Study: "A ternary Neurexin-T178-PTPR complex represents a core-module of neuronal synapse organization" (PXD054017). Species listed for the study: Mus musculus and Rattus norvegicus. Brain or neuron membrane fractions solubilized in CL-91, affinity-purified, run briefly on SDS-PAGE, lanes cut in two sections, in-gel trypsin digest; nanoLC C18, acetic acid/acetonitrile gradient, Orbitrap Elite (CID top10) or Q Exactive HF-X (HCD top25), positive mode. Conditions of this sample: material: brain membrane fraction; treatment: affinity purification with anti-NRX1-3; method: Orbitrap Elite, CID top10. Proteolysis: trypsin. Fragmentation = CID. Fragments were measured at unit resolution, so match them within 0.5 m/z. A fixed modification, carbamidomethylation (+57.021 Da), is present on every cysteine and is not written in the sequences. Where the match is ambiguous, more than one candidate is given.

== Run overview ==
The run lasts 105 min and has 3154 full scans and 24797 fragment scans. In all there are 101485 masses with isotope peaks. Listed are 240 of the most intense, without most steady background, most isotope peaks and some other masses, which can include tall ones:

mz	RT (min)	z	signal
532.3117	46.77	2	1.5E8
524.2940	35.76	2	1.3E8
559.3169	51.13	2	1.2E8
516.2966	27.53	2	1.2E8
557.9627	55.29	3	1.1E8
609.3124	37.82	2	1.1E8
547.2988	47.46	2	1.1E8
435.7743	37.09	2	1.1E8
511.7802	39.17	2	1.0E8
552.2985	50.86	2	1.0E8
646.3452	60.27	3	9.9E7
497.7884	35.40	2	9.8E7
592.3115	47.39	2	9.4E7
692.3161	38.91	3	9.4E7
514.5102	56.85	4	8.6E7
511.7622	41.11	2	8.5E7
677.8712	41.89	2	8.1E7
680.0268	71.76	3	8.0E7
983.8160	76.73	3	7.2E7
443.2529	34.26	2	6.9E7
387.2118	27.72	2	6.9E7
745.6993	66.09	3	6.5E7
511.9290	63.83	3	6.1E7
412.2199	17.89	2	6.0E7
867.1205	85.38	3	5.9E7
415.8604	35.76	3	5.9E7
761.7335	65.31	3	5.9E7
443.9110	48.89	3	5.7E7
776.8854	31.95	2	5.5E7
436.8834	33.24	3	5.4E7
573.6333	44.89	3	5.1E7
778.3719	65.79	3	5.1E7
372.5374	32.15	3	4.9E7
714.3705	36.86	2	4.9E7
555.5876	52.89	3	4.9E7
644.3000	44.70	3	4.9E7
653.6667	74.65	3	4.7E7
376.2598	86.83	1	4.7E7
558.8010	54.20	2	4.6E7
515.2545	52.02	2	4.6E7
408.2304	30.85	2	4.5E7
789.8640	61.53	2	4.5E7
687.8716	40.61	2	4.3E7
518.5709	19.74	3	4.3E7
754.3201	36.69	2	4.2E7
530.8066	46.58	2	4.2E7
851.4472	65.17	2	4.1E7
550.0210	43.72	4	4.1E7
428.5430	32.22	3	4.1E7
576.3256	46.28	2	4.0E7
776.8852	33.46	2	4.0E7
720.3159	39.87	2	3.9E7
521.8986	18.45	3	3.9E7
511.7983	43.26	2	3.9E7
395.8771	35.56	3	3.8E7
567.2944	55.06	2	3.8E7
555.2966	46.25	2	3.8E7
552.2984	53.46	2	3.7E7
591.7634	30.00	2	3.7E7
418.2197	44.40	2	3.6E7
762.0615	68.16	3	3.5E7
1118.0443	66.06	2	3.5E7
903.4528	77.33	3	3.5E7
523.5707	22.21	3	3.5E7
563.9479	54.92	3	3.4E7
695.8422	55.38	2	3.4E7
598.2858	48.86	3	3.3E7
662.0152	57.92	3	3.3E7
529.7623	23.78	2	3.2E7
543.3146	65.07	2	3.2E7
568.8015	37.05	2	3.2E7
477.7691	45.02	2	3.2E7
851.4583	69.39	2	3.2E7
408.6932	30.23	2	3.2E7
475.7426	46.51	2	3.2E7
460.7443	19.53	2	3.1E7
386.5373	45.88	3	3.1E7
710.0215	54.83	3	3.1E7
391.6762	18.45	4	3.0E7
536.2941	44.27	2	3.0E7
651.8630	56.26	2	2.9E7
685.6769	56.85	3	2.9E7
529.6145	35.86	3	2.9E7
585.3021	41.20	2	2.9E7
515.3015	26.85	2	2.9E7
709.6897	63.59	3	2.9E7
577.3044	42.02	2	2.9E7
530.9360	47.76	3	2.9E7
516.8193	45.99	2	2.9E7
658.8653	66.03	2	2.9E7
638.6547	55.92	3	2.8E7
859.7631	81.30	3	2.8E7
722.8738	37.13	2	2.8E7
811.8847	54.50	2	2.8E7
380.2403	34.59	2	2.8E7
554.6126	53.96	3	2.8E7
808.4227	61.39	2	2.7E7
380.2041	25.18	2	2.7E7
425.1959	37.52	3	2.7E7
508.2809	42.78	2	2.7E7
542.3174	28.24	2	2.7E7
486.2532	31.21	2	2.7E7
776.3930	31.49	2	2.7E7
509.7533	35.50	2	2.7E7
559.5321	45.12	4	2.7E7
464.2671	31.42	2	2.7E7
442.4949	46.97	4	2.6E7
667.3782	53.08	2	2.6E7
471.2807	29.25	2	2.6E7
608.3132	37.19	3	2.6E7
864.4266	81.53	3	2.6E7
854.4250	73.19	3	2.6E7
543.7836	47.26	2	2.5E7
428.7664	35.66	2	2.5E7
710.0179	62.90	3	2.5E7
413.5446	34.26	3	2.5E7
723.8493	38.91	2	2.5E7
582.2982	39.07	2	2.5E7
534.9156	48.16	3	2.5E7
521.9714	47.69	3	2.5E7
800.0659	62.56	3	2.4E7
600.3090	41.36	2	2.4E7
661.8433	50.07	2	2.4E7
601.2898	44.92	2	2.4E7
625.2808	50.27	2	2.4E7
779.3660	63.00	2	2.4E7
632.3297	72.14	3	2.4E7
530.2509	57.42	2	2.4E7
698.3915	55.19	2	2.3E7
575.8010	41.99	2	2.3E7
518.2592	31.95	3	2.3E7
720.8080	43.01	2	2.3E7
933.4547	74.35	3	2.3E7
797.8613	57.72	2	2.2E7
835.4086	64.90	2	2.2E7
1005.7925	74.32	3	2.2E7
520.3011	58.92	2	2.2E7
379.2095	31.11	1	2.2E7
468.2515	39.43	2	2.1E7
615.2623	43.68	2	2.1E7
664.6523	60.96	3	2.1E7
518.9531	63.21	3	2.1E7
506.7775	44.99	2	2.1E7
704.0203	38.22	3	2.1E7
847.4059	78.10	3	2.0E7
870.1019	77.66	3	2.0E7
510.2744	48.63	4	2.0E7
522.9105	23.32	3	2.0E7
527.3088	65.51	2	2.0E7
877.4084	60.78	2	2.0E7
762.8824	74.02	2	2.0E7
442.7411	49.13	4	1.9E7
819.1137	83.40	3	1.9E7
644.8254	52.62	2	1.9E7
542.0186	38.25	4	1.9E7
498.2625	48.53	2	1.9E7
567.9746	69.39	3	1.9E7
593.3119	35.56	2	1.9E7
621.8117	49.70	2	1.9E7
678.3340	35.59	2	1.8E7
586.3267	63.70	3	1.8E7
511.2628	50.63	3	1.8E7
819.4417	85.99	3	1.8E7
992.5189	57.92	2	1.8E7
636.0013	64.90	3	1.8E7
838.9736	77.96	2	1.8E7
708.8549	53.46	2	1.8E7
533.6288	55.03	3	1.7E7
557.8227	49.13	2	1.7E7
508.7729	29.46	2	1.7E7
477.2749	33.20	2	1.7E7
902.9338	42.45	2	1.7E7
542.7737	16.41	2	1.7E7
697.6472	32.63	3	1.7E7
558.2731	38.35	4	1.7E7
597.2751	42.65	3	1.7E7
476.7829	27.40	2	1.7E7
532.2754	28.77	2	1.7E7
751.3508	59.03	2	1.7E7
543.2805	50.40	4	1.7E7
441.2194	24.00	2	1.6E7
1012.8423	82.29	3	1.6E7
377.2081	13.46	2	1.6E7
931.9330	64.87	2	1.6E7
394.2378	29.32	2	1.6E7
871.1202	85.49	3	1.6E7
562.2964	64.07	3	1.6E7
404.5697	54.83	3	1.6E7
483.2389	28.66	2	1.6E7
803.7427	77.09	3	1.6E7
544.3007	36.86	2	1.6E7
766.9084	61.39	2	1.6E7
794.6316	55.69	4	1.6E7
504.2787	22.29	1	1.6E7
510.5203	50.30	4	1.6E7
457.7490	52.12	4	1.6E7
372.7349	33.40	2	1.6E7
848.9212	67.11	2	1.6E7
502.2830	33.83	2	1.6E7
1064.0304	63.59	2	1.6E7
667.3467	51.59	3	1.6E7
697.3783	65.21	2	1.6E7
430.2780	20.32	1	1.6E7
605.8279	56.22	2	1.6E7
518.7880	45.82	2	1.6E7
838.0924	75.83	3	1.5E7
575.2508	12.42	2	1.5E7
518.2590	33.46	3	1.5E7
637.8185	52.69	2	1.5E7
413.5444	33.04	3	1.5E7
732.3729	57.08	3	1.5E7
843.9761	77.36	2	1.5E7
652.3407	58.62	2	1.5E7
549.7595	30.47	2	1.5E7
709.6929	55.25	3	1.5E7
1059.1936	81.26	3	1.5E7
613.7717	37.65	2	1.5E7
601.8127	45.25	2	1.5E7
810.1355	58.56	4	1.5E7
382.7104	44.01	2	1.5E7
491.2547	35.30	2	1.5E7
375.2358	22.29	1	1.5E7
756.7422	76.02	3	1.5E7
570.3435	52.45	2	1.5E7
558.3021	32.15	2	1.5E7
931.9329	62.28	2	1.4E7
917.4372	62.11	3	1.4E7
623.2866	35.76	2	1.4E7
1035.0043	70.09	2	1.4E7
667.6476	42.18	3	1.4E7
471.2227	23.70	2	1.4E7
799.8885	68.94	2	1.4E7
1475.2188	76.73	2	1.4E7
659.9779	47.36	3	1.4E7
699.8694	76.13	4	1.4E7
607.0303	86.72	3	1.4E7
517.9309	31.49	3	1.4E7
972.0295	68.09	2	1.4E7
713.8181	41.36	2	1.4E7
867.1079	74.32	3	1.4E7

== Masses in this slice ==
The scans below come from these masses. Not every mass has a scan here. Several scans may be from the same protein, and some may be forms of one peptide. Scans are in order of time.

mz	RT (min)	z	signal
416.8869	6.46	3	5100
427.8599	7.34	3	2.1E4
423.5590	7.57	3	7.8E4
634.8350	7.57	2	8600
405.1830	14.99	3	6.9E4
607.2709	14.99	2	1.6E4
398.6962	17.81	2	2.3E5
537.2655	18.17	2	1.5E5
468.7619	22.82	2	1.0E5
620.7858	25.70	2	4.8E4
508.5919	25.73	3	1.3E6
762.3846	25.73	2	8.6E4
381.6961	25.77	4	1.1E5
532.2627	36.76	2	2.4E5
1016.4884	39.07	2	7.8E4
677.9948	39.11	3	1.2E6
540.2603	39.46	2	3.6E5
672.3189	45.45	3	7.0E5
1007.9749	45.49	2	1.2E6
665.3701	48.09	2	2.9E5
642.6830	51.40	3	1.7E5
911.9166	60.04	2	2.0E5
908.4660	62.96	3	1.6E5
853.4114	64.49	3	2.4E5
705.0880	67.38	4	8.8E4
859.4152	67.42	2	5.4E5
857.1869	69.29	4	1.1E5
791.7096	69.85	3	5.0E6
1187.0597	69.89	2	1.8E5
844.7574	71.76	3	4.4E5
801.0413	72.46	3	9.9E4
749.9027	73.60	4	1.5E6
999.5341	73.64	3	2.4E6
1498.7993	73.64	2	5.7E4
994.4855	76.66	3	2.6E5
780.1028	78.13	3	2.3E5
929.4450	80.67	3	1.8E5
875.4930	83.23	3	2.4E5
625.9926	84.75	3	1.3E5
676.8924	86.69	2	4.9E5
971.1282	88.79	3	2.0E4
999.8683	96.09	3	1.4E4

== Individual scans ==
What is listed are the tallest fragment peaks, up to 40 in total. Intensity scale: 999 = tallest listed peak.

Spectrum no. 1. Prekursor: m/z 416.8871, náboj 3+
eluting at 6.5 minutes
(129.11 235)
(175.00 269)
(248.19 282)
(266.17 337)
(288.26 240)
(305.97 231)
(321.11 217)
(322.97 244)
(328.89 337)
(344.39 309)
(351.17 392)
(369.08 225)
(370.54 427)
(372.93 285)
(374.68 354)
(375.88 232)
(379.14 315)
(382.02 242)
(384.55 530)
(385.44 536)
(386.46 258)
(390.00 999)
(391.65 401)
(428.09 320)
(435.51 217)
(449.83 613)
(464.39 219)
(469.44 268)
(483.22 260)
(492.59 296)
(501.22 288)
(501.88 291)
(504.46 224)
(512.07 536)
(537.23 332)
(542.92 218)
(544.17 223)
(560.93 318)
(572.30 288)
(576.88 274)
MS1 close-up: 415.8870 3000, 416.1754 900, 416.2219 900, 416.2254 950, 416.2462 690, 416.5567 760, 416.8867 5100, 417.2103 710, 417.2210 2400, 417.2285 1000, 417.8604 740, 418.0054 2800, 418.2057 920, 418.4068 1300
Sequences that fit:
* RGHPTVHSETK, likely, 80%
Peak labels: a1+ or y1-H2O+ = 129.11, y2+ = 248.19, b3+ or y6++ = 351.17, y8++ = 449.83, y4+ = 464.39, b9++ = 501.22, b10-H2O++ = 542.92

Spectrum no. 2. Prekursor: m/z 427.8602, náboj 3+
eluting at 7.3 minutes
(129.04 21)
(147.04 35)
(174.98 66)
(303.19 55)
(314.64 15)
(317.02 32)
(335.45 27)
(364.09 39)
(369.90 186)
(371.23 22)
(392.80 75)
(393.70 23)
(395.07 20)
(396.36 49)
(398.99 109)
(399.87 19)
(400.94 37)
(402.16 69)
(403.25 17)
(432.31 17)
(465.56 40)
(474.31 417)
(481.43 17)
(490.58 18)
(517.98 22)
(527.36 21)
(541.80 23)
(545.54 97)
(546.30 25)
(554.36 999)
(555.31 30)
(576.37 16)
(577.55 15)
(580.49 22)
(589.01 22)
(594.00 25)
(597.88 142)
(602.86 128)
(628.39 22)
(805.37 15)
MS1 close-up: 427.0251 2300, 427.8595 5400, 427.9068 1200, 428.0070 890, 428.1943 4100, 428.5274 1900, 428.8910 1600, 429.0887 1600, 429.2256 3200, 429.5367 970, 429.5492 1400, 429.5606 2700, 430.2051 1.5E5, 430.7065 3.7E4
Sequences that fit:
* SSCYNTHEKR, confident, 99%
Peak labels: a2+ = 147.04, y2+ = 303.19, b3-H2O+ = 317.02, y8+++ or b9+++ = 369.90, y6++ = 392.80, y9+++ = 398.99, y7++ = 474.31, y8++ or b9++ = 554.36, y9++ = 597.88

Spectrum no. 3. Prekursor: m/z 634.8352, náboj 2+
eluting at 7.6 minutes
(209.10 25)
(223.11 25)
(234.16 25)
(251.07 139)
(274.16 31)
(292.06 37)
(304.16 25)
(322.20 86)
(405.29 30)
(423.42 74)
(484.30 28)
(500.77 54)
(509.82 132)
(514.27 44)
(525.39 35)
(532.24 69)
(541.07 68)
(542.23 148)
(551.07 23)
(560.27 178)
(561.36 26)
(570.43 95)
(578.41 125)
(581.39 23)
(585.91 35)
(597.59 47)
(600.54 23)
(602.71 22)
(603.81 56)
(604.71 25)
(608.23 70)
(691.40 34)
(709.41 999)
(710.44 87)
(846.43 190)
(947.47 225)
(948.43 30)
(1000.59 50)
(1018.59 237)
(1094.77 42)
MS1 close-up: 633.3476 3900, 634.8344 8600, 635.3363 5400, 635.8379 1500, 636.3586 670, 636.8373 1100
Sequences that fit:
* LHATHPAGTAHR, confident, 99%
Peak labels: a2+ = 223.11, b2-NH3+ = 234.16, b2+ = 251.07, b3-H2O+ = 304.16, b3+ = 322.20, b4-H2O+ = 405.29, y4+ = 484.30, y10-H2O++ = 500.77, y10++ = 509.82, a5+ = 532.24, b5-H2O+ = 542.23, b5+ = 560.27, b5+ isotope = 561.36, y11++ = 578.41, y7-H2O+ = 691.40, y7+ = 709.41, y7+ isotope = 710.44, y8+ = 846.43, y9+ = 947.47, y9+ isotope = 948.43, y10-H2O+ = 1000.59, y10+ = 1018.59

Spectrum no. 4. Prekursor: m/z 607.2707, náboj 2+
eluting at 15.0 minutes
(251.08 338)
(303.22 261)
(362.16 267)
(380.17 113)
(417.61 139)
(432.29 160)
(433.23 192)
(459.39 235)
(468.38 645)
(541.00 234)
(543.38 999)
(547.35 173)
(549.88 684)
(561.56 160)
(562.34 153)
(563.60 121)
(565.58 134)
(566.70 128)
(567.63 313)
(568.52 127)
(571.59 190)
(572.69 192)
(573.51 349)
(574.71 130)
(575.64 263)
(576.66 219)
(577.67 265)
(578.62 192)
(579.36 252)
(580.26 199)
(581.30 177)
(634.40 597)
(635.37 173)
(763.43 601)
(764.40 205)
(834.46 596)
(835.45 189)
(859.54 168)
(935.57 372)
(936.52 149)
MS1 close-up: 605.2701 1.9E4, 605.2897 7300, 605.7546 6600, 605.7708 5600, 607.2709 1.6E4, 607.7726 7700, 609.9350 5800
Sequences that fit:
* DYTAESDEKR, confident, 99%
Peak labels: a2+ = 251.08, y2+ = 303.22, b3-H2O+ = 362.16, b3+ = 380.17, y3+ = 432.29, b4-H2O+ = 433.23, y8++ = 468.38, y4+ = 547.35, y9++ = 549.88, y5+ = 634.40, y5+ isotope = 635.37, y6+ = 763.43, y6+ isotope = 764.40, y7+ = 834.46, y7+ isotope = 835.45, y8+ = 935.57, y8+ isotope = 936.52

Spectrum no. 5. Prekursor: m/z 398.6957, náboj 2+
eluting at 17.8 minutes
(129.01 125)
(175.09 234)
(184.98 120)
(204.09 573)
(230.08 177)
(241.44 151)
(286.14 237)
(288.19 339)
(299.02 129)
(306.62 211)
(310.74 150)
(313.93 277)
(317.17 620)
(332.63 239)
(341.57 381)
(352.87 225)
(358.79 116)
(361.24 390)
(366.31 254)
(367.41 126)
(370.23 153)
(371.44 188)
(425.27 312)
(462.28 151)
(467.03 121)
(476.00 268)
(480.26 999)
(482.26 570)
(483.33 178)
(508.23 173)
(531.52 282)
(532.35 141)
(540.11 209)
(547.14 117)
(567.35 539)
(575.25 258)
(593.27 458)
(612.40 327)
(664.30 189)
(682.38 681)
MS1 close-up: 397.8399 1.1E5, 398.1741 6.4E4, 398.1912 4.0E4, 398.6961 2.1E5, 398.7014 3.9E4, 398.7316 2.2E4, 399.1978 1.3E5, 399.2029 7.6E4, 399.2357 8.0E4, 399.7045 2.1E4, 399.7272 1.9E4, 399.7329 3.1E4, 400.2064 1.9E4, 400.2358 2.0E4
Sequences that fit:
* GGDSYIGK, confident, 99%
Peak labels: y2+ = 204.09, b3+ = 230.08, b4-H2O+ = 299.02, b4+ or y3+ = 317.17, y6++ = 341.57, y7++ = 370.23, b5-H2O+ or y4-H2O+ = 462.28, y4+ = 480.26, y5+ = 567.35, b6-H2O+ = 575.25, b6+ = 593.27, y6-H2O+ = 664.30, y6+ = 682.38

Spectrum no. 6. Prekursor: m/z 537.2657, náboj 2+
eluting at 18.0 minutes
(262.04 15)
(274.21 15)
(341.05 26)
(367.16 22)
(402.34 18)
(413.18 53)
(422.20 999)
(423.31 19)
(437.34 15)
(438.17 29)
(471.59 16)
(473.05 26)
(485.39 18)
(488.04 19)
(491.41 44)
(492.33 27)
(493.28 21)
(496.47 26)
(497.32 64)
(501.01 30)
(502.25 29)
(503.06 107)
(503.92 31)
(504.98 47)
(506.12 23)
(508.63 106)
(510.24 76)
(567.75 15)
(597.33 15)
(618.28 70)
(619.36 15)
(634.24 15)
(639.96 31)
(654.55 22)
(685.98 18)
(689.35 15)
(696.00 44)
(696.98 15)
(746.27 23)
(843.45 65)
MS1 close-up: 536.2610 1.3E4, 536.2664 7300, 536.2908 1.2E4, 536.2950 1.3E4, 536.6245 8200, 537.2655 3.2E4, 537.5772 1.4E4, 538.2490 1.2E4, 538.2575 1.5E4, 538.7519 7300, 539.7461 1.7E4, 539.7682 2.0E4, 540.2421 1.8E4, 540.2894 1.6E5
Sequences that fit:
* ETPGADTQVR, confident, 99%
Peak labels: b4-H2O+ = 367.16, y8++ = 422.20, b5-H2O+ = 438.17, y4+ = 503.06, y4+ isotope = 503.92, y5+ = 618.28, y5+ isotope = 619.36, y7+ = 746.27, y8+ = 843.45

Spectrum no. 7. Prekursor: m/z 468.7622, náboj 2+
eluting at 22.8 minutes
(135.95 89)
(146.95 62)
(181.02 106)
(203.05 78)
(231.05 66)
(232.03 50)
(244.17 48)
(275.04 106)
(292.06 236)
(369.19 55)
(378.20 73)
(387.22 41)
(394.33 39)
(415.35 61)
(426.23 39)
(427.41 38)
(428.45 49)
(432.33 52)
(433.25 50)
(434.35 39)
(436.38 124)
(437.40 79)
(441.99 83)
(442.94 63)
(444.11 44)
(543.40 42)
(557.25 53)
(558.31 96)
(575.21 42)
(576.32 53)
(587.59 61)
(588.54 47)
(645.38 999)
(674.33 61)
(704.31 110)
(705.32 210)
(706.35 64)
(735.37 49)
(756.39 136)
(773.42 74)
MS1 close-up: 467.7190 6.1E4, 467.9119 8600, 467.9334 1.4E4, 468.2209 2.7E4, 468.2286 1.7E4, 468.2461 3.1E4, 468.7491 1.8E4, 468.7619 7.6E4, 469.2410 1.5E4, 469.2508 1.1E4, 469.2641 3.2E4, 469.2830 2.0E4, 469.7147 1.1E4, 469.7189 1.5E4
Sequences that fit:
* YQSNVVVK, confident, 99%
Peak labels: y1+ = 146.95, b2-NH3+ = 275.04, b2+ = 292.06, y7++ = 387.22, y4-H2O+ = 426.23, y5+ = 558.31, b5-NH3+ = 575.21, y6+ = 645.38, b6-NH3+ = 674.33, y7-NH3+ = 756.39

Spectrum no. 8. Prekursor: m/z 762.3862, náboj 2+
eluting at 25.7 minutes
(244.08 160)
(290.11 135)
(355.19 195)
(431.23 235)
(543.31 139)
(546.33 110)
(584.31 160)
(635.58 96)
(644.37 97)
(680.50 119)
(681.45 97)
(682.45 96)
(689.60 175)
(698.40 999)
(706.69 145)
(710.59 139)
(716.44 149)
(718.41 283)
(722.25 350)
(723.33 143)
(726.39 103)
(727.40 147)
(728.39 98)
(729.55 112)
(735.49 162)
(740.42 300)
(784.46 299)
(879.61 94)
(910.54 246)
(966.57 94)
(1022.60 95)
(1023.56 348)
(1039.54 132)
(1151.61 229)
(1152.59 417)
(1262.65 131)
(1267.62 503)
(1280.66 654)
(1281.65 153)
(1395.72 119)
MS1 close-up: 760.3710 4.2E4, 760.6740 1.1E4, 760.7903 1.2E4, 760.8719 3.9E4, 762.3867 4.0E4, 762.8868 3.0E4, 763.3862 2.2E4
Sequences that fit:
* KKDEGSYTLEEPK, confident, 99%
Peak labels: y2+ = 244.08, b3-NH3+ or y3-H2O+ = 355.19, y7-H2O++ = 431.23, b12++ or y12-H2O++ = 689.60, y12++ = 698.40, y6+ = 716.44, y7+ = 879.61, y8+ = 966.57, b9+ = 1022.60, y9+ = 1023.56, b10+ = 1151.61, y10+ = 1152.59, b11-H2O+ = 1262.65, y11+ = 1267.62, b11+ = 1280.66, b11+ isotope = 1281.65, y12+ = 1395.72

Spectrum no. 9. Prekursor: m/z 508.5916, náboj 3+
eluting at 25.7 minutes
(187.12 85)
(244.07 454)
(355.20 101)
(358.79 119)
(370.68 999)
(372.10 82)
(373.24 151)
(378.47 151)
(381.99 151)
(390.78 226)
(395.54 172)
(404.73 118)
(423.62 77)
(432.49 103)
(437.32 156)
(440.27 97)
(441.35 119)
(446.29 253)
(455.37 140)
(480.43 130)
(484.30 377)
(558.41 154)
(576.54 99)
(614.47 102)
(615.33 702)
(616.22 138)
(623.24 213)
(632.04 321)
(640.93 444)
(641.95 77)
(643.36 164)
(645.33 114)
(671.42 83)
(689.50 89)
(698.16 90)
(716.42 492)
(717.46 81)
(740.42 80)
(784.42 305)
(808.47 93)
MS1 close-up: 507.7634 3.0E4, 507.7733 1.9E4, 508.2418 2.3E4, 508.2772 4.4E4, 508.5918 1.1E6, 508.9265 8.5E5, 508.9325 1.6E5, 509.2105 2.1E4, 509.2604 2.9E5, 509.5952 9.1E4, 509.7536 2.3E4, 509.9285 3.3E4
Sequences that fit:
* KKDEGSYTLEEPK, confident, 99%
Peak labels: y2+ = 244.07, b3-NH3+ or y3-H2O+ = 355.20, y6++ = 358.79, b3+ = 372.10, y3+ = 373.24, b7++ = 404.73, y7++ = 440.27, b8-H2O++ = 446.29, b8++ = 455.37, b5+ = 558.41, b10++ = 576.54, y5+ = 615.33, y5+ isotope = 616.22, b11-H2O++ = 632.04, b11++ = 640.93, b6+ = 645.33, b12++ or y12-H2O++ = 689.50, y6+ = 716.42, y6+ isotope = 717.46, b7+ = 808.47

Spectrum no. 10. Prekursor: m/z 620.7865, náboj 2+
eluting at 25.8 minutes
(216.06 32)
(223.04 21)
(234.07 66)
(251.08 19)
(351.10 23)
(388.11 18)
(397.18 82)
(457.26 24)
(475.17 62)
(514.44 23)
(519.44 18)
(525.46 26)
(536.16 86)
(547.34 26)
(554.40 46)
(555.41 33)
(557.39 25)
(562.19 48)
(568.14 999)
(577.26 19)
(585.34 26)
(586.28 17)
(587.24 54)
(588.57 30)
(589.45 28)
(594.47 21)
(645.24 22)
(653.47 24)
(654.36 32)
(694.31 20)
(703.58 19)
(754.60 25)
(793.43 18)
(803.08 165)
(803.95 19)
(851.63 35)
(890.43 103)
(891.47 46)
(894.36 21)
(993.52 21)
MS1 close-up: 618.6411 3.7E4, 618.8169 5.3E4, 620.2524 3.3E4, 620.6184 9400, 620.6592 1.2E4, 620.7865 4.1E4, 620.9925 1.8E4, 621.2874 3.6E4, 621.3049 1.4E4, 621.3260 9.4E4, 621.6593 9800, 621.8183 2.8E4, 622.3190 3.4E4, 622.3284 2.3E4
Sequences that fit:
* (+27.99)-ANHPMDAEVTK, unlikely, 30%
Peak labels: b3+ = 351.10, y7++ = 397.18, y9++ = 514.44, y5+ = 547.34, b5-NH3+ = 562.19, y6-NH3+ = 645.24, b6+ = 694.31, y8+ = 890.43, y8+ isotope = 891.47, b8+ = 894.36, b9+ = 993.52

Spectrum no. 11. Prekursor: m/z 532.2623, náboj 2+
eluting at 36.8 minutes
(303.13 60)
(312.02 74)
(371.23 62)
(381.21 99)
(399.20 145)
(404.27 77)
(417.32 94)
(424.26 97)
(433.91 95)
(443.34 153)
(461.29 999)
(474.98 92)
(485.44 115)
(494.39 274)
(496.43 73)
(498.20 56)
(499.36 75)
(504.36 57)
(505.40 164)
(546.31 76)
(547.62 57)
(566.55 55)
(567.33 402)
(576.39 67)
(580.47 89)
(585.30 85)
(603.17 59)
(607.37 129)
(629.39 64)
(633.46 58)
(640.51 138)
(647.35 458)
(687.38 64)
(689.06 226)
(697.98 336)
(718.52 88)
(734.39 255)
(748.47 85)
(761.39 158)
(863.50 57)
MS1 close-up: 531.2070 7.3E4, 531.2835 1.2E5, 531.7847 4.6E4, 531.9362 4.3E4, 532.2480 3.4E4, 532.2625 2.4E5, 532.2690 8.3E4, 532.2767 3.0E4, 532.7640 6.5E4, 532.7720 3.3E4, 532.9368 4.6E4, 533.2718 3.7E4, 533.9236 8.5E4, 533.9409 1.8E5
Sequences that fit:
* ESLSWGTQR, confident, 99%
Peak labels: y2+ = 303.13, b4-H2O+ = 399.20, y3+ = 404.27, b4+ = 417.32, y7++ = 424.26, y4-H2O+ = 443.34, y4+ = 461.29, b5-H2O+ = 585.30, b5+ = 603.17, y5-H2O+ = 629.39, y5+ = 647.35, y6+ = 734.39, b7+ = 761.39

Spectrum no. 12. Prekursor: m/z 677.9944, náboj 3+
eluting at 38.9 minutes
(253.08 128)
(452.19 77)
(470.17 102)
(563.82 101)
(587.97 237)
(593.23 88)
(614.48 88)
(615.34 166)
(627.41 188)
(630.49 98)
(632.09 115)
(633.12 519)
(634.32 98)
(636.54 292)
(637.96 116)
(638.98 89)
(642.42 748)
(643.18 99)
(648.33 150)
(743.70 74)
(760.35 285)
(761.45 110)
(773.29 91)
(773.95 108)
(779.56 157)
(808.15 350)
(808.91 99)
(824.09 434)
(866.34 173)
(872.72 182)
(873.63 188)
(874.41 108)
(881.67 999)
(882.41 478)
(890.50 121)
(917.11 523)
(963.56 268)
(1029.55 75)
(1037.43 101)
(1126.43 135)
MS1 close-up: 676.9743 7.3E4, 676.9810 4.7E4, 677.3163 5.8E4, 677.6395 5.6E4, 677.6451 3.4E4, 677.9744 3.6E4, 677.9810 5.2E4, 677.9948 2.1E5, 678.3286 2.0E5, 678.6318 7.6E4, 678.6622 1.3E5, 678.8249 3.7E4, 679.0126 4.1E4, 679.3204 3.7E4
Sequences that fit:
* QASVTYQKPDKQEEFYA, confident, 99%
Peak labels: y2+ = 253.08, b5-NH3+ = 470.17, y9++ = 563.82, b7-H2O+ = 760.35, b7-H2O+ isotope = 761.45, y12++ = 773.29, b14-H2O++ = 808.15, y13++ = 824.09, y14++ = 873.63, b15-H2O++ = 881.67, b15++ = 890.50, y15++ = 917.11, y8+ = 1029.55, y9+ = 1126.43

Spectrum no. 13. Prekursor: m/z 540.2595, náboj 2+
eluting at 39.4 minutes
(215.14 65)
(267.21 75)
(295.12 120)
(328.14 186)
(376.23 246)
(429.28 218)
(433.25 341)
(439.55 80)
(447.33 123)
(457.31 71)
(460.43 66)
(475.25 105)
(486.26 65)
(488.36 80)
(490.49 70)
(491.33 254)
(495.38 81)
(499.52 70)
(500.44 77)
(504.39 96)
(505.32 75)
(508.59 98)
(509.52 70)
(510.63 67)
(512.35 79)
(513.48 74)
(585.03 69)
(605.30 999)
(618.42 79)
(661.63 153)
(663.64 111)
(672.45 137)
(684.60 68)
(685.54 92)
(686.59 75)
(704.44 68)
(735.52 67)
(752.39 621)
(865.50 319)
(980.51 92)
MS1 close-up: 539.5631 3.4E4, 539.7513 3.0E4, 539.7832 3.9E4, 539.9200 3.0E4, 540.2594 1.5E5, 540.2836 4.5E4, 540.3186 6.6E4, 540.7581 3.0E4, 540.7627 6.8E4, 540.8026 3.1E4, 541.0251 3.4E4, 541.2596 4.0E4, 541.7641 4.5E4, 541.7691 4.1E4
Sequences that fit:
* VDLFNDSNR, confident, 99%
Peak labels: b2+ = 215.14, b3+ = 328.14, y3+ = 376.23, y7++ = 433.25, a4+ = 447.33, b4-H2O+ = 457.31, b4+ = 475.25, y4+ = 491.33, y5+ = 605.30, b6+ = 704.44, y6+ = 752.39, y7+ = 865.50, y8+ = 980.51

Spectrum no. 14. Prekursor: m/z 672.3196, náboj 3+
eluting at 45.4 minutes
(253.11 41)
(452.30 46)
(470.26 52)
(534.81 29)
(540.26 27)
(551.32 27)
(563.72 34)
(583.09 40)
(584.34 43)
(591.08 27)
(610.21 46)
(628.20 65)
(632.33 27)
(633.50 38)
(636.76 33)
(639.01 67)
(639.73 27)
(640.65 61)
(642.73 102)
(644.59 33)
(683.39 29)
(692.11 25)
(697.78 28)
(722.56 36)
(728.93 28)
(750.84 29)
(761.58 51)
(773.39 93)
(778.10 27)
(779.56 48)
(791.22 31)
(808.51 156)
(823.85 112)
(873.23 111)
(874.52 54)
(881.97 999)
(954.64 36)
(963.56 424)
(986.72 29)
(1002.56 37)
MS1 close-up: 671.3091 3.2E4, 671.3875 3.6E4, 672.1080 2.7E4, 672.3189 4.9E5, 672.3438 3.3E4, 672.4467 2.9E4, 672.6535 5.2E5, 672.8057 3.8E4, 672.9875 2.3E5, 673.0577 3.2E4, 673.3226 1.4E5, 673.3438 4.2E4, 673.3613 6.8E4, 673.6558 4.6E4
Against scan 12, this peptide measures about 17.02 Da lighter. Shared peaks include that scan's y12++ and y13++. Moved by the same mass, divided by the ion's charge: scan 12's b15++ to 881.97.
Sequences that fit:
* (-17.03)-QASVTYQKPDKQEEFYA, confident, 99%
Peak labels: b5-H2O+ = 452.30, b5+ = 470.26, b10++ = 551.32, y10++ = 628.20, b6+ = 633.50, b16+++ = 642.73, y11++ = 692.11, b7+ = 761.58, y12++ = 773.39, b14++ = 808.51, y13++ = 823.85, b15-H2O++ or y14++ = 873.23, b15++ = 881.97, b16++ = 963.56, b9+ = 986.72

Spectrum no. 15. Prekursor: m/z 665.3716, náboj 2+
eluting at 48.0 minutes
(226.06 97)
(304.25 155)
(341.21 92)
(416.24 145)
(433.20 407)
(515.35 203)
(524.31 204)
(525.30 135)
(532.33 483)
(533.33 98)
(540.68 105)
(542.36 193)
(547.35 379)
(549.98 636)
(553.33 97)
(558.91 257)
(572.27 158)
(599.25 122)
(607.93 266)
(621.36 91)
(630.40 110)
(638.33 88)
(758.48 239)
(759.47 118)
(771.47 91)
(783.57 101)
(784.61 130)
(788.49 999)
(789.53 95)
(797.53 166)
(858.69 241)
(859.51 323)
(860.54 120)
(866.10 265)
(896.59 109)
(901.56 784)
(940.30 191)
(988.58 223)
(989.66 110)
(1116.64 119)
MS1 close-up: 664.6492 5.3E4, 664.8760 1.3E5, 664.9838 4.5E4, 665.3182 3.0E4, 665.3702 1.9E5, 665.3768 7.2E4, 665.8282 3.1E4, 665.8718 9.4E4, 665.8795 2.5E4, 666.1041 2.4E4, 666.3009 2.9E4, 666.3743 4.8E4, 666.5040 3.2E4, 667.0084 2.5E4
Sequences that fit:
* DANKLQIMLQR, probable, 90%
Peak labels: y3+ = 416.24, y8++ = 515.35, b5-H2O+ = 524.31, b5+ = 542.36, y4+ = 547.35, y10++ = 607.93, y6-NH3+ = 771.47, b7+ = 783.57, y6+ = 788.49, y6+ isotope = 789.53, b8-H2O+ = 896.59, y7+ = 901.56

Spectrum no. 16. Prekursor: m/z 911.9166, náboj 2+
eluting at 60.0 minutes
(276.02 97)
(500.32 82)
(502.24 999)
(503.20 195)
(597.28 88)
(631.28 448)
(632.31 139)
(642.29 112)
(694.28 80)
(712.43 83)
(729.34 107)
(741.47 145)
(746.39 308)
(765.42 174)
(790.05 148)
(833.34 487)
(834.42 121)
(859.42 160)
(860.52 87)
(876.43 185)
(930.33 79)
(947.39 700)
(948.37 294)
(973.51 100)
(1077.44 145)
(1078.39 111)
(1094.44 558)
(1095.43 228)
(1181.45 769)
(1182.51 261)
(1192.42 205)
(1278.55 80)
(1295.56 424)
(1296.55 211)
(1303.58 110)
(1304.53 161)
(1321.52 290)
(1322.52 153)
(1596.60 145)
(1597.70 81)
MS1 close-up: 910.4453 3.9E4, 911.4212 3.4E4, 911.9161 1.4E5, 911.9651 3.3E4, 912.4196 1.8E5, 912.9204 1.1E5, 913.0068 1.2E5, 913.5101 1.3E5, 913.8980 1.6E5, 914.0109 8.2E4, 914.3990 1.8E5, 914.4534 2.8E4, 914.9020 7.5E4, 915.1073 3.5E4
Sequences that fit:
* LLDWNSFNSDEPETR, confident, 99%
Peak labels: y2+ = 276.02, a4+ = 500.32, y4+ = 502.24, y4+ isotope = 503.20, y5+ = 631.28, y5+ isotope = 632.31, b5+ = 642.29, b6-NH3+ = 712.43, b6+ = 729.34, y12++ = 741.47, y6+ = 746.39, y13-H2O++ = 790.05, y7+ = 833.34, y7+ isotope = 834.42, b7-NH3+ = 859.42, b7-NH3+ isotope = 860.52, b7+ = 876.43, y8-NH3+ = 930.33, y8+ = 947.39, y8+ isotope = 948.37, b8-NH3+ = 973.51, b9+ = 1077.44, b9+ isotope = 1078.39, y9+ = 1094.44, y9+ isotope = 1095.43, y10+ = 1181.45, y10+ isotope = 1182.51, b10+ = 1192.42, y11-NH3+ = 1278.55, y11+ = 1295.56, y11+ isotope = 1296.55, b11-H2O+ = 1303.58, b11-NH3+ = 1304.53, b11+ = 1321.52, b11+ isotope = 1322.52, y13+ = 1596.60, y13+ isotope = 1597.70

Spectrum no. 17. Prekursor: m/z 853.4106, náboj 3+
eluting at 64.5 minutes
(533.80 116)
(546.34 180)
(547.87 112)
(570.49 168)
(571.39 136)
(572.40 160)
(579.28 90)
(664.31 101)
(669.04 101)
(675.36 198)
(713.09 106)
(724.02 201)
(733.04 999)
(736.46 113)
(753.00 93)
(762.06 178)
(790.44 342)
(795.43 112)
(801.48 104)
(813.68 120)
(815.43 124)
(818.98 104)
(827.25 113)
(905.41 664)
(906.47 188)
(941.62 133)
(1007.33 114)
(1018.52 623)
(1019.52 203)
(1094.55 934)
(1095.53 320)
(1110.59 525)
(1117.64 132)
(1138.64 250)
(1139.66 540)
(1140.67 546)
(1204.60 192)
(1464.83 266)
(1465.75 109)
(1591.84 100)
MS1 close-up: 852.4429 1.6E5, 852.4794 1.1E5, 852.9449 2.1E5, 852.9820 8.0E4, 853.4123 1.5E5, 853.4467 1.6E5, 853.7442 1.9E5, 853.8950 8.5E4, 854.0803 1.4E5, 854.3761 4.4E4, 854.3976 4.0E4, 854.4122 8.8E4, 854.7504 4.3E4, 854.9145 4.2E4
Sequences that fit:
* (+42.01)-TSKPHSDWIPYSVLDDEGSNLR, probable, 90%
Peak labels: y5+ = 546.34, b9++ = 547.87, b11-H2O++ = 669.04, y6+ = 675.36, y13-H2O++ = 724.02, y13++ = 733.04, b13-H2O++ = 762.06, y7+ = 790.44, b7+ = 795.43, y8+ = 905.41, y8+ isotope = 906.47, b17++ = 1007.33, y9+ = 1018.52, y9+ isotope = 1019.52, b9+ = 1094.55, b9+ isotope = 1095.53, y10+ = 1117.64, y11+ = 1204.60, y13+ = 1464.83, y13+ isotope = 1465.75

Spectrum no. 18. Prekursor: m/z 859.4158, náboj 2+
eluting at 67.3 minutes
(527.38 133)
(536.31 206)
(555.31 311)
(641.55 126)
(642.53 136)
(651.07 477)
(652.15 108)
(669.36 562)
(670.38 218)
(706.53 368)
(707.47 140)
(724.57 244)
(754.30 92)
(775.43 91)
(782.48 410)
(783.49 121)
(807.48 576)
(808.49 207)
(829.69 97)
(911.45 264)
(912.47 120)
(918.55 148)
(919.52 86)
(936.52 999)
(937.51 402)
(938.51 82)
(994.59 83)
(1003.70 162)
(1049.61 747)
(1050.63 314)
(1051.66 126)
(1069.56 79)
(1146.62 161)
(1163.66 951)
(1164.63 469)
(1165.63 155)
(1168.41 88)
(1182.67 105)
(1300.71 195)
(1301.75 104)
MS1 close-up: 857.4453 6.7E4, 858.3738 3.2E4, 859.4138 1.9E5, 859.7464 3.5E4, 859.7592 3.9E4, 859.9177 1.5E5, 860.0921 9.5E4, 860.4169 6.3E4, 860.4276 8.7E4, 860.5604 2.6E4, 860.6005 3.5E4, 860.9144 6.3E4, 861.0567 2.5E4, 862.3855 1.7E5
Sequences that fit: unknown

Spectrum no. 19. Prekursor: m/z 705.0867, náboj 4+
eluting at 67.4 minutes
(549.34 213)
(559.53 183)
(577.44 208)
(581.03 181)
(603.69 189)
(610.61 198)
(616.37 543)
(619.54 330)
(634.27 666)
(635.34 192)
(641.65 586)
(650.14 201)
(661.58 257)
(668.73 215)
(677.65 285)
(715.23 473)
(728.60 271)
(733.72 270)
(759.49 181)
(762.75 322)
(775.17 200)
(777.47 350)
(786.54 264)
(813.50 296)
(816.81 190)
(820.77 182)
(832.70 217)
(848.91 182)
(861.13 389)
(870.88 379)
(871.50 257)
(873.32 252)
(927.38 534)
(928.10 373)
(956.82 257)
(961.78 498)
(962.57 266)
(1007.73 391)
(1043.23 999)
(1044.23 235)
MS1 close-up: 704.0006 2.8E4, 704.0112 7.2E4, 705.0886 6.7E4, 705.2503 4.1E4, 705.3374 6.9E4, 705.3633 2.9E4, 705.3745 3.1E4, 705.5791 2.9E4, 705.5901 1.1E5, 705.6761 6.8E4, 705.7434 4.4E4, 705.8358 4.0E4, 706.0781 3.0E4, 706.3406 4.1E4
Sequences that fit:
* NDLIHAEEGEDRFVDLCAVGSPFAR, probable, 90%
Peak labels: y5+ = 577.44, y6+ = 634.27, y6+ isotope = 635.34, b14++ = 813.50, b15++ = 870.88, b16++ = 927.38, b17++ = 1007.73, b18++ = 1043.23

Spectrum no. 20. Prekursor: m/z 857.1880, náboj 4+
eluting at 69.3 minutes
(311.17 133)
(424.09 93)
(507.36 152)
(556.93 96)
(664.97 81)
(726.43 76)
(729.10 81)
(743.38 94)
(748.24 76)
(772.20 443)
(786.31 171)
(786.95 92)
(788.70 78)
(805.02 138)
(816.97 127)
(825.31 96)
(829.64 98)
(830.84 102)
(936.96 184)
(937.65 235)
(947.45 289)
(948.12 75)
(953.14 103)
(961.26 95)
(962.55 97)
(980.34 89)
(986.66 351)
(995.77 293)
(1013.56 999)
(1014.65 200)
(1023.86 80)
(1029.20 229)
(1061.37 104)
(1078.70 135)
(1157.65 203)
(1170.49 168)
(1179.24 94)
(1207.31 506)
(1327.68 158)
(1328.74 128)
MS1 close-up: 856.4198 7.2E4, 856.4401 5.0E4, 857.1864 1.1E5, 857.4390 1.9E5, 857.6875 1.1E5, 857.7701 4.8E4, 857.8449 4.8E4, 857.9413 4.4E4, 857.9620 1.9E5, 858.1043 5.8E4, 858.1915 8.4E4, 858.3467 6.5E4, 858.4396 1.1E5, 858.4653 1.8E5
Sequences that fit:
* EQALPVGGVELHPEDPPQYQEVPLDEAVTLR, probable, 90%
Peak labels: b3-H2O+ = 311.17, b4-H2O+ = 424.09, y9++ = 507.36, y10++ = 556.93, b14++ = 729.10, b15++ or y7-NH3+ = 786.31, y14++ = 830.84, b18++ = 947.45, b10-H2O+ = 962.55, b10+ = 980.34, y27+++ = 995.77, y9+ = 1013.56, y9+ isotope = 1014.65, b19++ = 1029.20, b21++ = 1157.65, b22++ = 1207.31, b13+ = 1327.68, b13+ isotope = 1328.74

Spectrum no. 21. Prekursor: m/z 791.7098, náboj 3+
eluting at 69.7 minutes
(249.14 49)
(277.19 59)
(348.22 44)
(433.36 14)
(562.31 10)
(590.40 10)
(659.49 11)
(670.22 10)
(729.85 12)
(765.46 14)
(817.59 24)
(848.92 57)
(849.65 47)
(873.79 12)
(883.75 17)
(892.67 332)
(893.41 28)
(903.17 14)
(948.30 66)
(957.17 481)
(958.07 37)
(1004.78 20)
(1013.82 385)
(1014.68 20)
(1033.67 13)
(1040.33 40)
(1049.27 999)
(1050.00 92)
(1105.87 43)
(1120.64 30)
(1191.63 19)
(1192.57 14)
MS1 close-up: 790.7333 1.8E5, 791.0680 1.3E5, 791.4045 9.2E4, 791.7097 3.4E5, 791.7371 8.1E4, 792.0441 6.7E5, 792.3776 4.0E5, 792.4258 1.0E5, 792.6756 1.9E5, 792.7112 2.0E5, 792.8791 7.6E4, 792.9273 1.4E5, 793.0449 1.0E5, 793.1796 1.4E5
Sequences that fit:
* YLALESMCTLASSEFSHEAVK, confident, 99%
Peak labels: a2+ = 249.14, b2+ = 277.19, b3+ = 348.22, b5+ = 590.40, y7+ = 817.59, y15++ = 848.92, y16++ = 892.67, y17++ = 957.17, y18++ = 1013.82, y19++ = 1049.27, y20++ = 1105.87, y10+ = 1120.64, y11+ = 1191.63, y11+ isotope = 1192.57

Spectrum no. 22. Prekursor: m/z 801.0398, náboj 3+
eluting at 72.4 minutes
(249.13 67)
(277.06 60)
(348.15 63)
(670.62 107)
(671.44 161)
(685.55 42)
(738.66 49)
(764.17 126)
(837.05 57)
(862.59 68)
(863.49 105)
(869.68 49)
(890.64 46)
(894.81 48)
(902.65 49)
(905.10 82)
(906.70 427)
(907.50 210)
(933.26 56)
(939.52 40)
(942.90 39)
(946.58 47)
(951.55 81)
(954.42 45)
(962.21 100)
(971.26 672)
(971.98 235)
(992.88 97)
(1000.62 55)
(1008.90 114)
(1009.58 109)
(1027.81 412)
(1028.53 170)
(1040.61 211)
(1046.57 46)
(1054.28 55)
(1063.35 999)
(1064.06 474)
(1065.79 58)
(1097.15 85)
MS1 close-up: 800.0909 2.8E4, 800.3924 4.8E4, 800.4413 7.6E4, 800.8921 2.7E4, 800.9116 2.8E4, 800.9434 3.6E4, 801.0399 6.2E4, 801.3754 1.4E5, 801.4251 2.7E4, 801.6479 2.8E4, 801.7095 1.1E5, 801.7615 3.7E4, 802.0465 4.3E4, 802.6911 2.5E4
Sequences that fit:
* YLALESMCTLASS(+27.99)EFSHEAVK, unlikely, 10%
* YLALESMCTLAS(+27.99)SEFSHEAVK, unlikely, 10%
* YLALESMCT(+27.99)LASSEFSHEAVK, unlikely, 5%
* YLALES(+27.99)MCTLASSEFSHEAVK, unlikely, 5%
Too few site-determining ions to place the modification firmly.
Peak labels (first sequence): a2+ = 249.13, b2+ = 277.06, b3+ = 348.15, b12++ or y6+ = 670.62, y18+++ = 685.55, y16++ = 906.70, y8+ = 946.58, y17-H2O++ or y17-NH3++ = 962.21, y17++ = 971.26, y18++ = 1027.81, y19++ = 1063.35

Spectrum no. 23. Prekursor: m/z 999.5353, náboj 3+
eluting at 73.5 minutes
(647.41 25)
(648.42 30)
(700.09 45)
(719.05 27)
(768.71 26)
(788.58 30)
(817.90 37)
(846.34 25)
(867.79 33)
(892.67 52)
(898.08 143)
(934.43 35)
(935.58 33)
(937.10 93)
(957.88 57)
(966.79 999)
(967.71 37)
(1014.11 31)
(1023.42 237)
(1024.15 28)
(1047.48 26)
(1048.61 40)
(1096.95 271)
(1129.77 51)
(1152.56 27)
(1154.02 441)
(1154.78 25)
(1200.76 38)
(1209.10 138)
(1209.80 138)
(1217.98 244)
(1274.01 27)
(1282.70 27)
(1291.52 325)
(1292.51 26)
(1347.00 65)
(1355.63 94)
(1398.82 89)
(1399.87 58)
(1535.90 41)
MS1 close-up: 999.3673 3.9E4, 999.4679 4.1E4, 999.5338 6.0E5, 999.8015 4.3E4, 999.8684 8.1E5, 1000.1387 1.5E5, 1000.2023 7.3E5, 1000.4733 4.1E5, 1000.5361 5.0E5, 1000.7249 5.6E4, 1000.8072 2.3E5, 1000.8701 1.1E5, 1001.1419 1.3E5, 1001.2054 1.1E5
Sequences that fit:
* TSVQFQNFLPTVVHPGDLQTQLAVQTK, probable, 90%
Peak labels: y13++ = 700.09, y14++ = 768.71, y16++ = 867.79, y24-H2O+++ = 898.08, y25+++ = 937.10, y18++ = 966.79, y19++ = 1023.42, b9-NH3+ = 1048.61, y20++ or b20-H2O++ = 1096.95, y10+ = 1129.77, y21++ = 1154.02, y22-H2O++ or y22-NH3++ = 1209.10, y22++ = 1217.98, y23++ = 1291.52, y24++ = 1355.63, y13+ = 1398.82, y13+ isotope = 1399.87, y14+ = 1535.90

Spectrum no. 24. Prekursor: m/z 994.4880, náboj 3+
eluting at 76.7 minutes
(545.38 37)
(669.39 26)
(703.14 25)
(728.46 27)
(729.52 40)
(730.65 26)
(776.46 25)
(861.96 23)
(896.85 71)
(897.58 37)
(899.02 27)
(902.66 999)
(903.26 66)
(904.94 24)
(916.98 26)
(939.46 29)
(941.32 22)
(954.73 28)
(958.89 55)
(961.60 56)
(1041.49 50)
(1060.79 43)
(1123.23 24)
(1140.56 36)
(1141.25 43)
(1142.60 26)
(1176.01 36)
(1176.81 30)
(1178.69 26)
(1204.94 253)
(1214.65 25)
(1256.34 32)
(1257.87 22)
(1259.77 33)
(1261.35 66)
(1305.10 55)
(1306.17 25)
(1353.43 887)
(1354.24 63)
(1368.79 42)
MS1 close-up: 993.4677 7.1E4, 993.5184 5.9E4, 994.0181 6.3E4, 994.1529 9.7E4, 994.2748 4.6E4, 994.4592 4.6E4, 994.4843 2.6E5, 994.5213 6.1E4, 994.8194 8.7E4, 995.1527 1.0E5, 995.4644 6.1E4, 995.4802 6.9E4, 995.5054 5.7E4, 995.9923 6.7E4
Sequences that fit:
* FQPSLGACVVELQFPSHWFSQSATTR as its M+1 isotope, probable, 90%
Peak labels: y13++ = 776.46, y24+++ = 902.66, y16++ = 961.60, b10-H2O+ = 1041.49, y18++ = 1060.79, y19++ = 1140.56, y20++ = 1176.01, y21++ = 1204.94, y22++ = 1261.35, y24++ or b24++ = 1353.43

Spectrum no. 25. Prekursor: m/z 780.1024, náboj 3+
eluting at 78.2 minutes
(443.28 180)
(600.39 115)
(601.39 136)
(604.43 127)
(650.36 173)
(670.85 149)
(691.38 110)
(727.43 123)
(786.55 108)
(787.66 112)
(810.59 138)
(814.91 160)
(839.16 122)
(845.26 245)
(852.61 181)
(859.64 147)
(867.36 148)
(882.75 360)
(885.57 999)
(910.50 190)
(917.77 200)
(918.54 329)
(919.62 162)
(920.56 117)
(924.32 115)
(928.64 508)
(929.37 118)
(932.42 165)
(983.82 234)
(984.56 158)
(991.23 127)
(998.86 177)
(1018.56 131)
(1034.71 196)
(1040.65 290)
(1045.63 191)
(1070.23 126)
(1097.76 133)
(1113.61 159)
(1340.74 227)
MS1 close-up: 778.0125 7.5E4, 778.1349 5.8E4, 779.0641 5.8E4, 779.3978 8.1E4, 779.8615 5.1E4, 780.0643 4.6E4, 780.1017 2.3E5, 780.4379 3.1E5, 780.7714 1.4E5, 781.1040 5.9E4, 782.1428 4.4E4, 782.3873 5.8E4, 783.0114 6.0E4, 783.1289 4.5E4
Sequences that fit:
* (-17.03)-QKVPDVLFTTIDLPTDAVVVGK, probable, 90%
Peak labels: y9++ = 443.28, b11-H2O++ = 604.43, b6+ = 650.36, b12++ = 670.85, b13++ = 727.43, y16++ = 845.26, y9+ = 885.57, b8+ = 910.50, b19++ = 1018.56, y11+ = 1113.61, b12+ = 1340.74

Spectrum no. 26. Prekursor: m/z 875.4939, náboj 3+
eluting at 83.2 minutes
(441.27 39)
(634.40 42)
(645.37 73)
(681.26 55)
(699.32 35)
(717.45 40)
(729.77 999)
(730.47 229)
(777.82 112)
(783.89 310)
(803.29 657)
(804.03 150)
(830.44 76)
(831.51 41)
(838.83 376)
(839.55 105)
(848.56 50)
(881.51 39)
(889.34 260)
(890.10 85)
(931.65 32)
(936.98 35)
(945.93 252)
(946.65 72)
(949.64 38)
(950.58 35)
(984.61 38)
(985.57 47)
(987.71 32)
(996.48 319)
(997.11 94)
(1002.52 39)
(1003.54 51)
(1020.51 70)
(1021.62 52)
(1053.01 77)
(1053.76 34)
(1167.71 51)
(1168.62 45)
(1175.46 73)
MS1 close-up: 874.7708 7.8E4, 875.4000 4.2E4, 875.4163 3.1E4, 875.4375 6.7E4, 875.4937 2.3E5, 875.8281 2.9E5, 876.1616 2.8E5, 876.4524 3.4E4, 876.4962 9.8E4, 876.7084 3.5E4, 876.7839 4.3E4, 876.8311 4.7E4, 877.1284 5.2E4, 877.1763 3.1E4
Sequences that fit:
* EFPFLTLTAFPPGLLVHVGGVVSAR, probable, 90%
Peak labels: y9++ = 441.27, b5+ = 634.40, y7+ = 645.37, b6-H2O+ = 717.45, y15++ = 729.77, y23-H2O+++ or y23-NH3+++ = 777.82, y23+++ = 783.89, y16++ = 803.29, b7-H2O+ = 830.44, b7-H2O+ isotope = 831.51, y17++ = 838.83, b7+ = 848.56, y9+ = 881.51, y18++ = 889.34, y19++ = 945.93, b8+ = 949.64, y20++ = 996.48, b9-H2O+ = 1002.52, b9+ = 1020.51, b9+ isotope = 1021.62, b10+ = 1167.71, b10+ isotope = 1168.62

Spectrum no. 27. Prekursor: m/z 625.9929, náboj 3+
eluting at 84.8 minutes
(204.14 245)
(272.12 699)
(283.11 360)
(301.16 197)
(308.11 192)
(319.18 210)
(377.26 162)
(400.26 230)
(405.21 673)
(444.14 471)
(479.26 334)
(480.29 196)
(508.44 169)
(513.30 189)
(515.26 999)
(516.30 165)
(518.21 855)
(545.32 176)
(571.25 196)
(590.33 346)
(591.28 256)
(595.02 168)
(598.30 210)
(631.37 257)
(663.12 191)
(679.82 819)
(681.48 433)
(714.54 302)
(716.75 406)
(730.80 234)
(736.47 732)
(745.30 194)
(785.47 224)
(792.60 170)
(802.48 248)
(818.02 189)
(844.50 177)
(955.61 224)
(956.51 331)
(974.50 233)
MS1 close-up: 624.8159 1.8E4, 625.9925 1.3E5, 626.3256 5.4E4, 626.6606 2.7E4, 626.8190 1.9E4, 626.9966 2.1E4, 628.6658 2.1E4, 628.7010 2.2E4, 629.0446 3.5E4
Sequences that fit:
* (+27.99)-VGGYILGEFGNLIAGDPR, possible, 40%
Peak labels: y2+ = 272.12, b4+ = 405.21, y4+ = 444.14, y5+ = 515.26, y5+ isotope = 516.30, b5+ = 518.21, y11++ = 595.02, b6+ = 631.37, y13++ = 679.82, b13++ = 681.48, b14++ = 716.75, y14++ = 736.47, b15++ = 745.30, y15++ = 818.02

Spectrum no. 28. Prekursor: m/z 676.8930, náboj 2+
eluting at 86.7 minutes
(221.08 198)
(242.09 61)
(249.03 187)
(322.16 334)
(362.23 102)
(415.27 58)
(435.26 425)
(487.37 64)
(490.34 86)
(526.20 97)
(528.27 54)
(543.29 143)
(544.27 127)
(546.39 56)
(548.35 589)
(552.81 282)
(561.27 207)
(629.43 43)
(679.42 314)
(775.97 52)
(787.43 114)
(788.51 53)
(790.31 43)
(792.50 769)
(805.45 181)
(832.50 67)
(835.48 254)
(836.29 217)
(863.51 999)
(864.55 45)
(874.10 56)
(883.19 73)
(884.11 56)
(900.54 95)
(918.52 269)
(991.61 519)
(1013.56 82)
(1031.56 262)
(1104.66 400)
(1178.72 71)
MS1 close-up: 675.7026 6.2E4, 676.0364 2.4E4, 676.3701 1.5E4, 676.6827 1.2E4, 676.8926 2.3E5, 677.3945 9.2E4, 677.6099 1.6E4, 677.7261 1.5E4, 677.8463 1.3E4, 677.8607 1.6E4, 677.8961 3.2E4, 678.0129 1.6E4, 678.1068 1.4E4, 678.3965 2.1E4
Sequences that fit:
* TFLQALMLLFR, confident, 99%
Peak labels: a2+ = 221.08, b2+ = 249.03, y2+ = 322.16, b3+ = 362.23, y3+ = 435.26, b4+ = 490.34, b5-H2O+ = 543.29, y4+ = 548.35, y9++ = 552.81, b5+ = 561.27, y5+ = 679.42, b7-H2O+ = 787.43, y6+ = 792.50, b7+ = 805.45, y7+ = 863.51, y7+ isotope = 864.55, b8-H2O+ = 900.54, b8+ = 918.52, y8+ = 991.61, b9-H2O+ = 1013.56, b9+ = 1031.56, y9+ = 1104.66, b10+ = 1178.72

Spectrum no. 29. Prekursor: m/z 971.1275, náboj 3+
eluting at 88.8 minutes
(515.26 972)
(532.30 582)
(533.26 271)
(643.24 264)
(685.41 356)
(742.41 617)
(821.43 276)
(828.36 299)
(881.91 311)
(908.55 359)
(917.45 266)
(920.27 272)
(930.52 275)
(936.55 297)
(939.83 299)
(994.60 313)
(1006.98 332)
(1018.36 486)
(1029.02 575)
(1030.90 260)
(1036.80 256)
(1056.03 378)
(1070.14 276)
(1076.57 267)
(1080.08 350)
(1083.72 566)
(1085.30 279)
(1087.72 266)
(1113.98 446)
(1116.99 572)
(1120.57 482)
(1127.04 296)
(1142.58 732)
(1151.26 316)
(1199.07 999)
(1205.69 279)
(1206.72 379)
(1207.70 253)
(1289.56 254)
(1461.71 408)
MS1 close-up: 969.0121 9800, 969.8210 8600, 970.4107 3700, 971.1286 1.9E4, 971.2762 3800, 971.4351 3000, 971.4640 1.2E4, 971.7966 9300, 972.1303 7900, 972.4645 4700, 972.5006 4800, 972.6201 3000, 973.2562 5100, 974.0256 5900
Sequences that fit:
* TPFTASGESEILDLEGDMYLGGLPENR, probable, 85%
Peak labels: y4+ = 515.26, y6+ = 685.41, y7+ = 742.41, b17++ = 881.91, y9+ = 1018.36, b19++ = 1029.02, b20-H2O++ = 1076.57, b20++ = 1085.30, b21++ = 1113.98, b11+ = 1120.57, b22++ = 1142.58, b23++ = 1199.07, a12+ = 1205.69, b14+ = 1461.71

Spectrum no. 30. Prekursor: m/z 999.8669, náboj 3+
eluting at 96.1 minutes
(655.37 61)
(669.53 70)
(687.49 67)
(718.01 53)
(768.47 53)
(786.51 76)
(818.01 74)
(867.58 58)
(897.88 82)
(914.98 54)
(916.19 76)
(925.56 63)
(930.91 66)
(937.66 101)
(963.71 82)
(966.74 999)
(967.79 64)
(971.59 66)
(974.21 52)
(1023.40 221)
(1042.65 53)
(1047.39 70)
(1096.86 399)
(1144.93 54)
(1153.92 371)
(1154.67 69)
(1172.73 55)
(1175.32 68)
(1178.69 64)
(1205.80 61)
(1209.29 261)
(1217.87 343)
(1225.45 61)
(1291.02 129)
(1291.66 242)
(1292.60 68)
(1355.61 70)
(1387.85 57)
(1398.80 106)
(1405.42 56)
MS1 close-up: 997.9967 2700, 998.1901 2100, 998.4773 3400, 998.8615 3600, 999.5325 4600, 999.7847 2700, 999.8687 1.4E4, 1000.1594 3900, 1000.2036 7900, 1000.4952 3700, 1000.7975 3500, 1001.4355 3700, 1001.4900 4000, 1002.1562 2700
Sequences that fit:
* TSVQFQNFLPTVVHPGDLQTQLAVQTK as its M+1 isotope, possible, 60%
* TSVQFQN(+0.98)FLPTVVHPGDLQTQLAVQTK, unlikely, 20%
Peak labels (first sequence): y14++ = 768.47, y15++ = 818.01, y16++ = 867.58, y24-H2O+++ = 897.88, y18++ = 966.74, y19++ = 1023.40, y20++ = 1096.86, y21++ = 1153.92, y22++ = 1217.87, y23++ = 1291.66, y13+ = 1398.80

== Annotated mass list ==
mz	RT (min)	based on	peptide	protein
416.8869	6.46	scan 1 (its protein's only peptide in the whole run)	RGHPTVHSETK (uncertain)	Adam11, if the peptide is right (rests on one peptide)
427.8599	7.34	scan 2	SSCYNTHEKR	Grin2b
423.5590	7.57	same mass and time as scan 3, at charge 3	LHATHPAGTAHR	Tmem132a
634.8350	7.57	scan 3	LHATHPAGTAHR	Tmem132a
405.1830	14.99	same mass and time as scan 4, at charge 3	DYTAESDEKR	Gramd1b
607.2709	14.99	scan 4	DYTAESDEKR	Gramd1b
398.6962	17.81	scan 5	GGDSYIGK	Tub
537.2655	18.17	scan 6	ETPGADTQVR	Cacna1b
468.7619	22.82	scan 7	YQSNVVVK	Olfm2
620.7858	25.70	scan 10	(+27.99)-ANHPMDAEVTK (only a guess)	Ap2a1, if the peptide is right
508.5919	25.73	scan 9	KKDEGSYTLEEPK	Sdc3
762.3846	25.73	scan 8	KKDEGSYTLEEPK	Sdc3
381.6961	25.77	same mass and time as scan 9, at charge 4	KKDEGSYTLEEPK	Sdc3
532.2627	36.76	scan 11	ESLSWGTQR	Cacna1b
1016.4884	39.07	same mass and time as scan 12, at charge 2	QASVTYQKPDKQEEFYA	Sdc3
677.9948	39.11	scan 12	QASVTYQKPDKQEEFYA	Sdc3
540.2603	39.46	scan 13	VDLFNDSNR	C2cd5
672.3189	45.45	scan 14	(-17.03)-QASVTYQKPDKQEEFYA	Sdc3
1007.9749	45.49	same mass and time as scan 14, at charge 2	(-17.03)-QASVTYQKPDKQEEFYA	Sdc3
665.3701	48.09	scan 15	DANKLQIMLQR	-
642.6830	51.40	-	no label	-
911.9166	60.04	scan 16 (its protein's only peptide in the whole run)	LLDWNSFNSDEPETR	C2cd5 (rests on one peptide)
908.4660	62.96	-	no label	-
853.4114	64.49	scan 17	(+42.01)-TSKPHSDWIPYSVLDDEGSNLR	Tub
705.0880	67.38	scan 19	NDLIHAEEGEDRFVDLCAVGSPFAR	Cacna1b
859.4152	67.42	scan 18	no label	-
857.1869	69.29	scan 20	EQALPVGGVELHPEDPPQYQEVPLDEAVTLR	Tmem132a
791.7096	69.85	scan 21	YLALESMCTLASSEFSHEAVK	Ap2a1 (or a close relative)
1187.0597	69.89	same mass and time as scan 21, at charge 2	YLALESMCTLASSEFSHEAVK	Ap2a1 (or a close relative)
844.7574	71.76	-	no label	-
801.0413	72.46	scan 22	YLALESMCTLASS(+27.99)EFSHEAVK (only a guess)	Ap2a1 (or a close relative), if the peptide is right
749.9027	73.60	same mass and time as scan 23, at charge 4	TSVQFQNFLPTVVHPGDLQTQLAVQTK	Ap2a1
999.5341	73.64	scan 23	TSVQFQNFLPTVVHPGDLQTQLAVQTK	Ap2a1
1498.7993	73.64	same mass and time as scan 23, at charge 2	TSVQFQNFLPTVVHPGDLQTQLAVQTK	Ap2a1
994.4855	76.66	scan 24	FQPSLGACVVELQFPSHWFSQSATTR as its M+1 isotope	Tmem132a
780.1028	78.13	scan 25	(-17.03)-QKVPDVLFTTIDLPTDAVVVGK	C2cd5
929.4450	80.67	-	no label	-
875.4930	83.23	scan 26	EFPFLTLTAFPPGLLVHVGGVVSAR	C2cd5
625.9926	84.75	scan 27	(+27.99)-VGGYILGEFGNLIAGDPR (only a guess)	Ap2a1 (or a close relative), if the peptide is right
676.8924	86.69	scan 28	TFLQALMLLFR	Cacna1b
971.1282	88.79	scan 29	TPFTASGESEILDLEGDMYLGGLPENR	Nrxn3
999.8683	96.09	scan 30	TSVQFQNFLPTVVHPGDLQTQLAVQTK as its M+1 isotope (uncertain)	Ap2a1, if the peptide is right

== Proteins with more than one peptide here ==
- Scans 3, 20 and 24: 3 peptides of Transmembrane protein 132A (Tmem132a, Q922P8). These scans cover residues 158-169, 173-198 and 225-255 of its 1018 residues.
- Scans 5 and 17: 2 peptides of Tubby protein (Tub, P50586). These scans cover residues 2-23 and 323-330 of its 505 residues.
- Scans 6, 11, 19 and 28: 4 peptides of Voltage-dependent N-type calcium channel subunit alpha-1B (Cacna1b, O55017). These scans cover residues 426-450, 894-903, 1631-1641 and 1926-1934 of its 2327 residues.
- Scans 8, 9, 12 and 14: 2 peptides of Syndecan-3 (Sdc3, Q64519). These scans cover residues 413-442 of its 442 residues.
- Scans 13, 25 and 26: 3 peptides of C2 domain-containing protein 5 (C2cd5, Q7TPS5). These scans cover residues 128-136, 347-371 and 489-510 of its 1016 residues.
- Scans 21 and 23: 2 peptides of AP-2 complex subunit alpha-1 (Ap2a1, P17426). These scans cover residues 347-367 and 784-810 of its 977 residues. 1 of the peptides could also come from a close relative. Scans 10, 22, 27 and 30 may belong here too.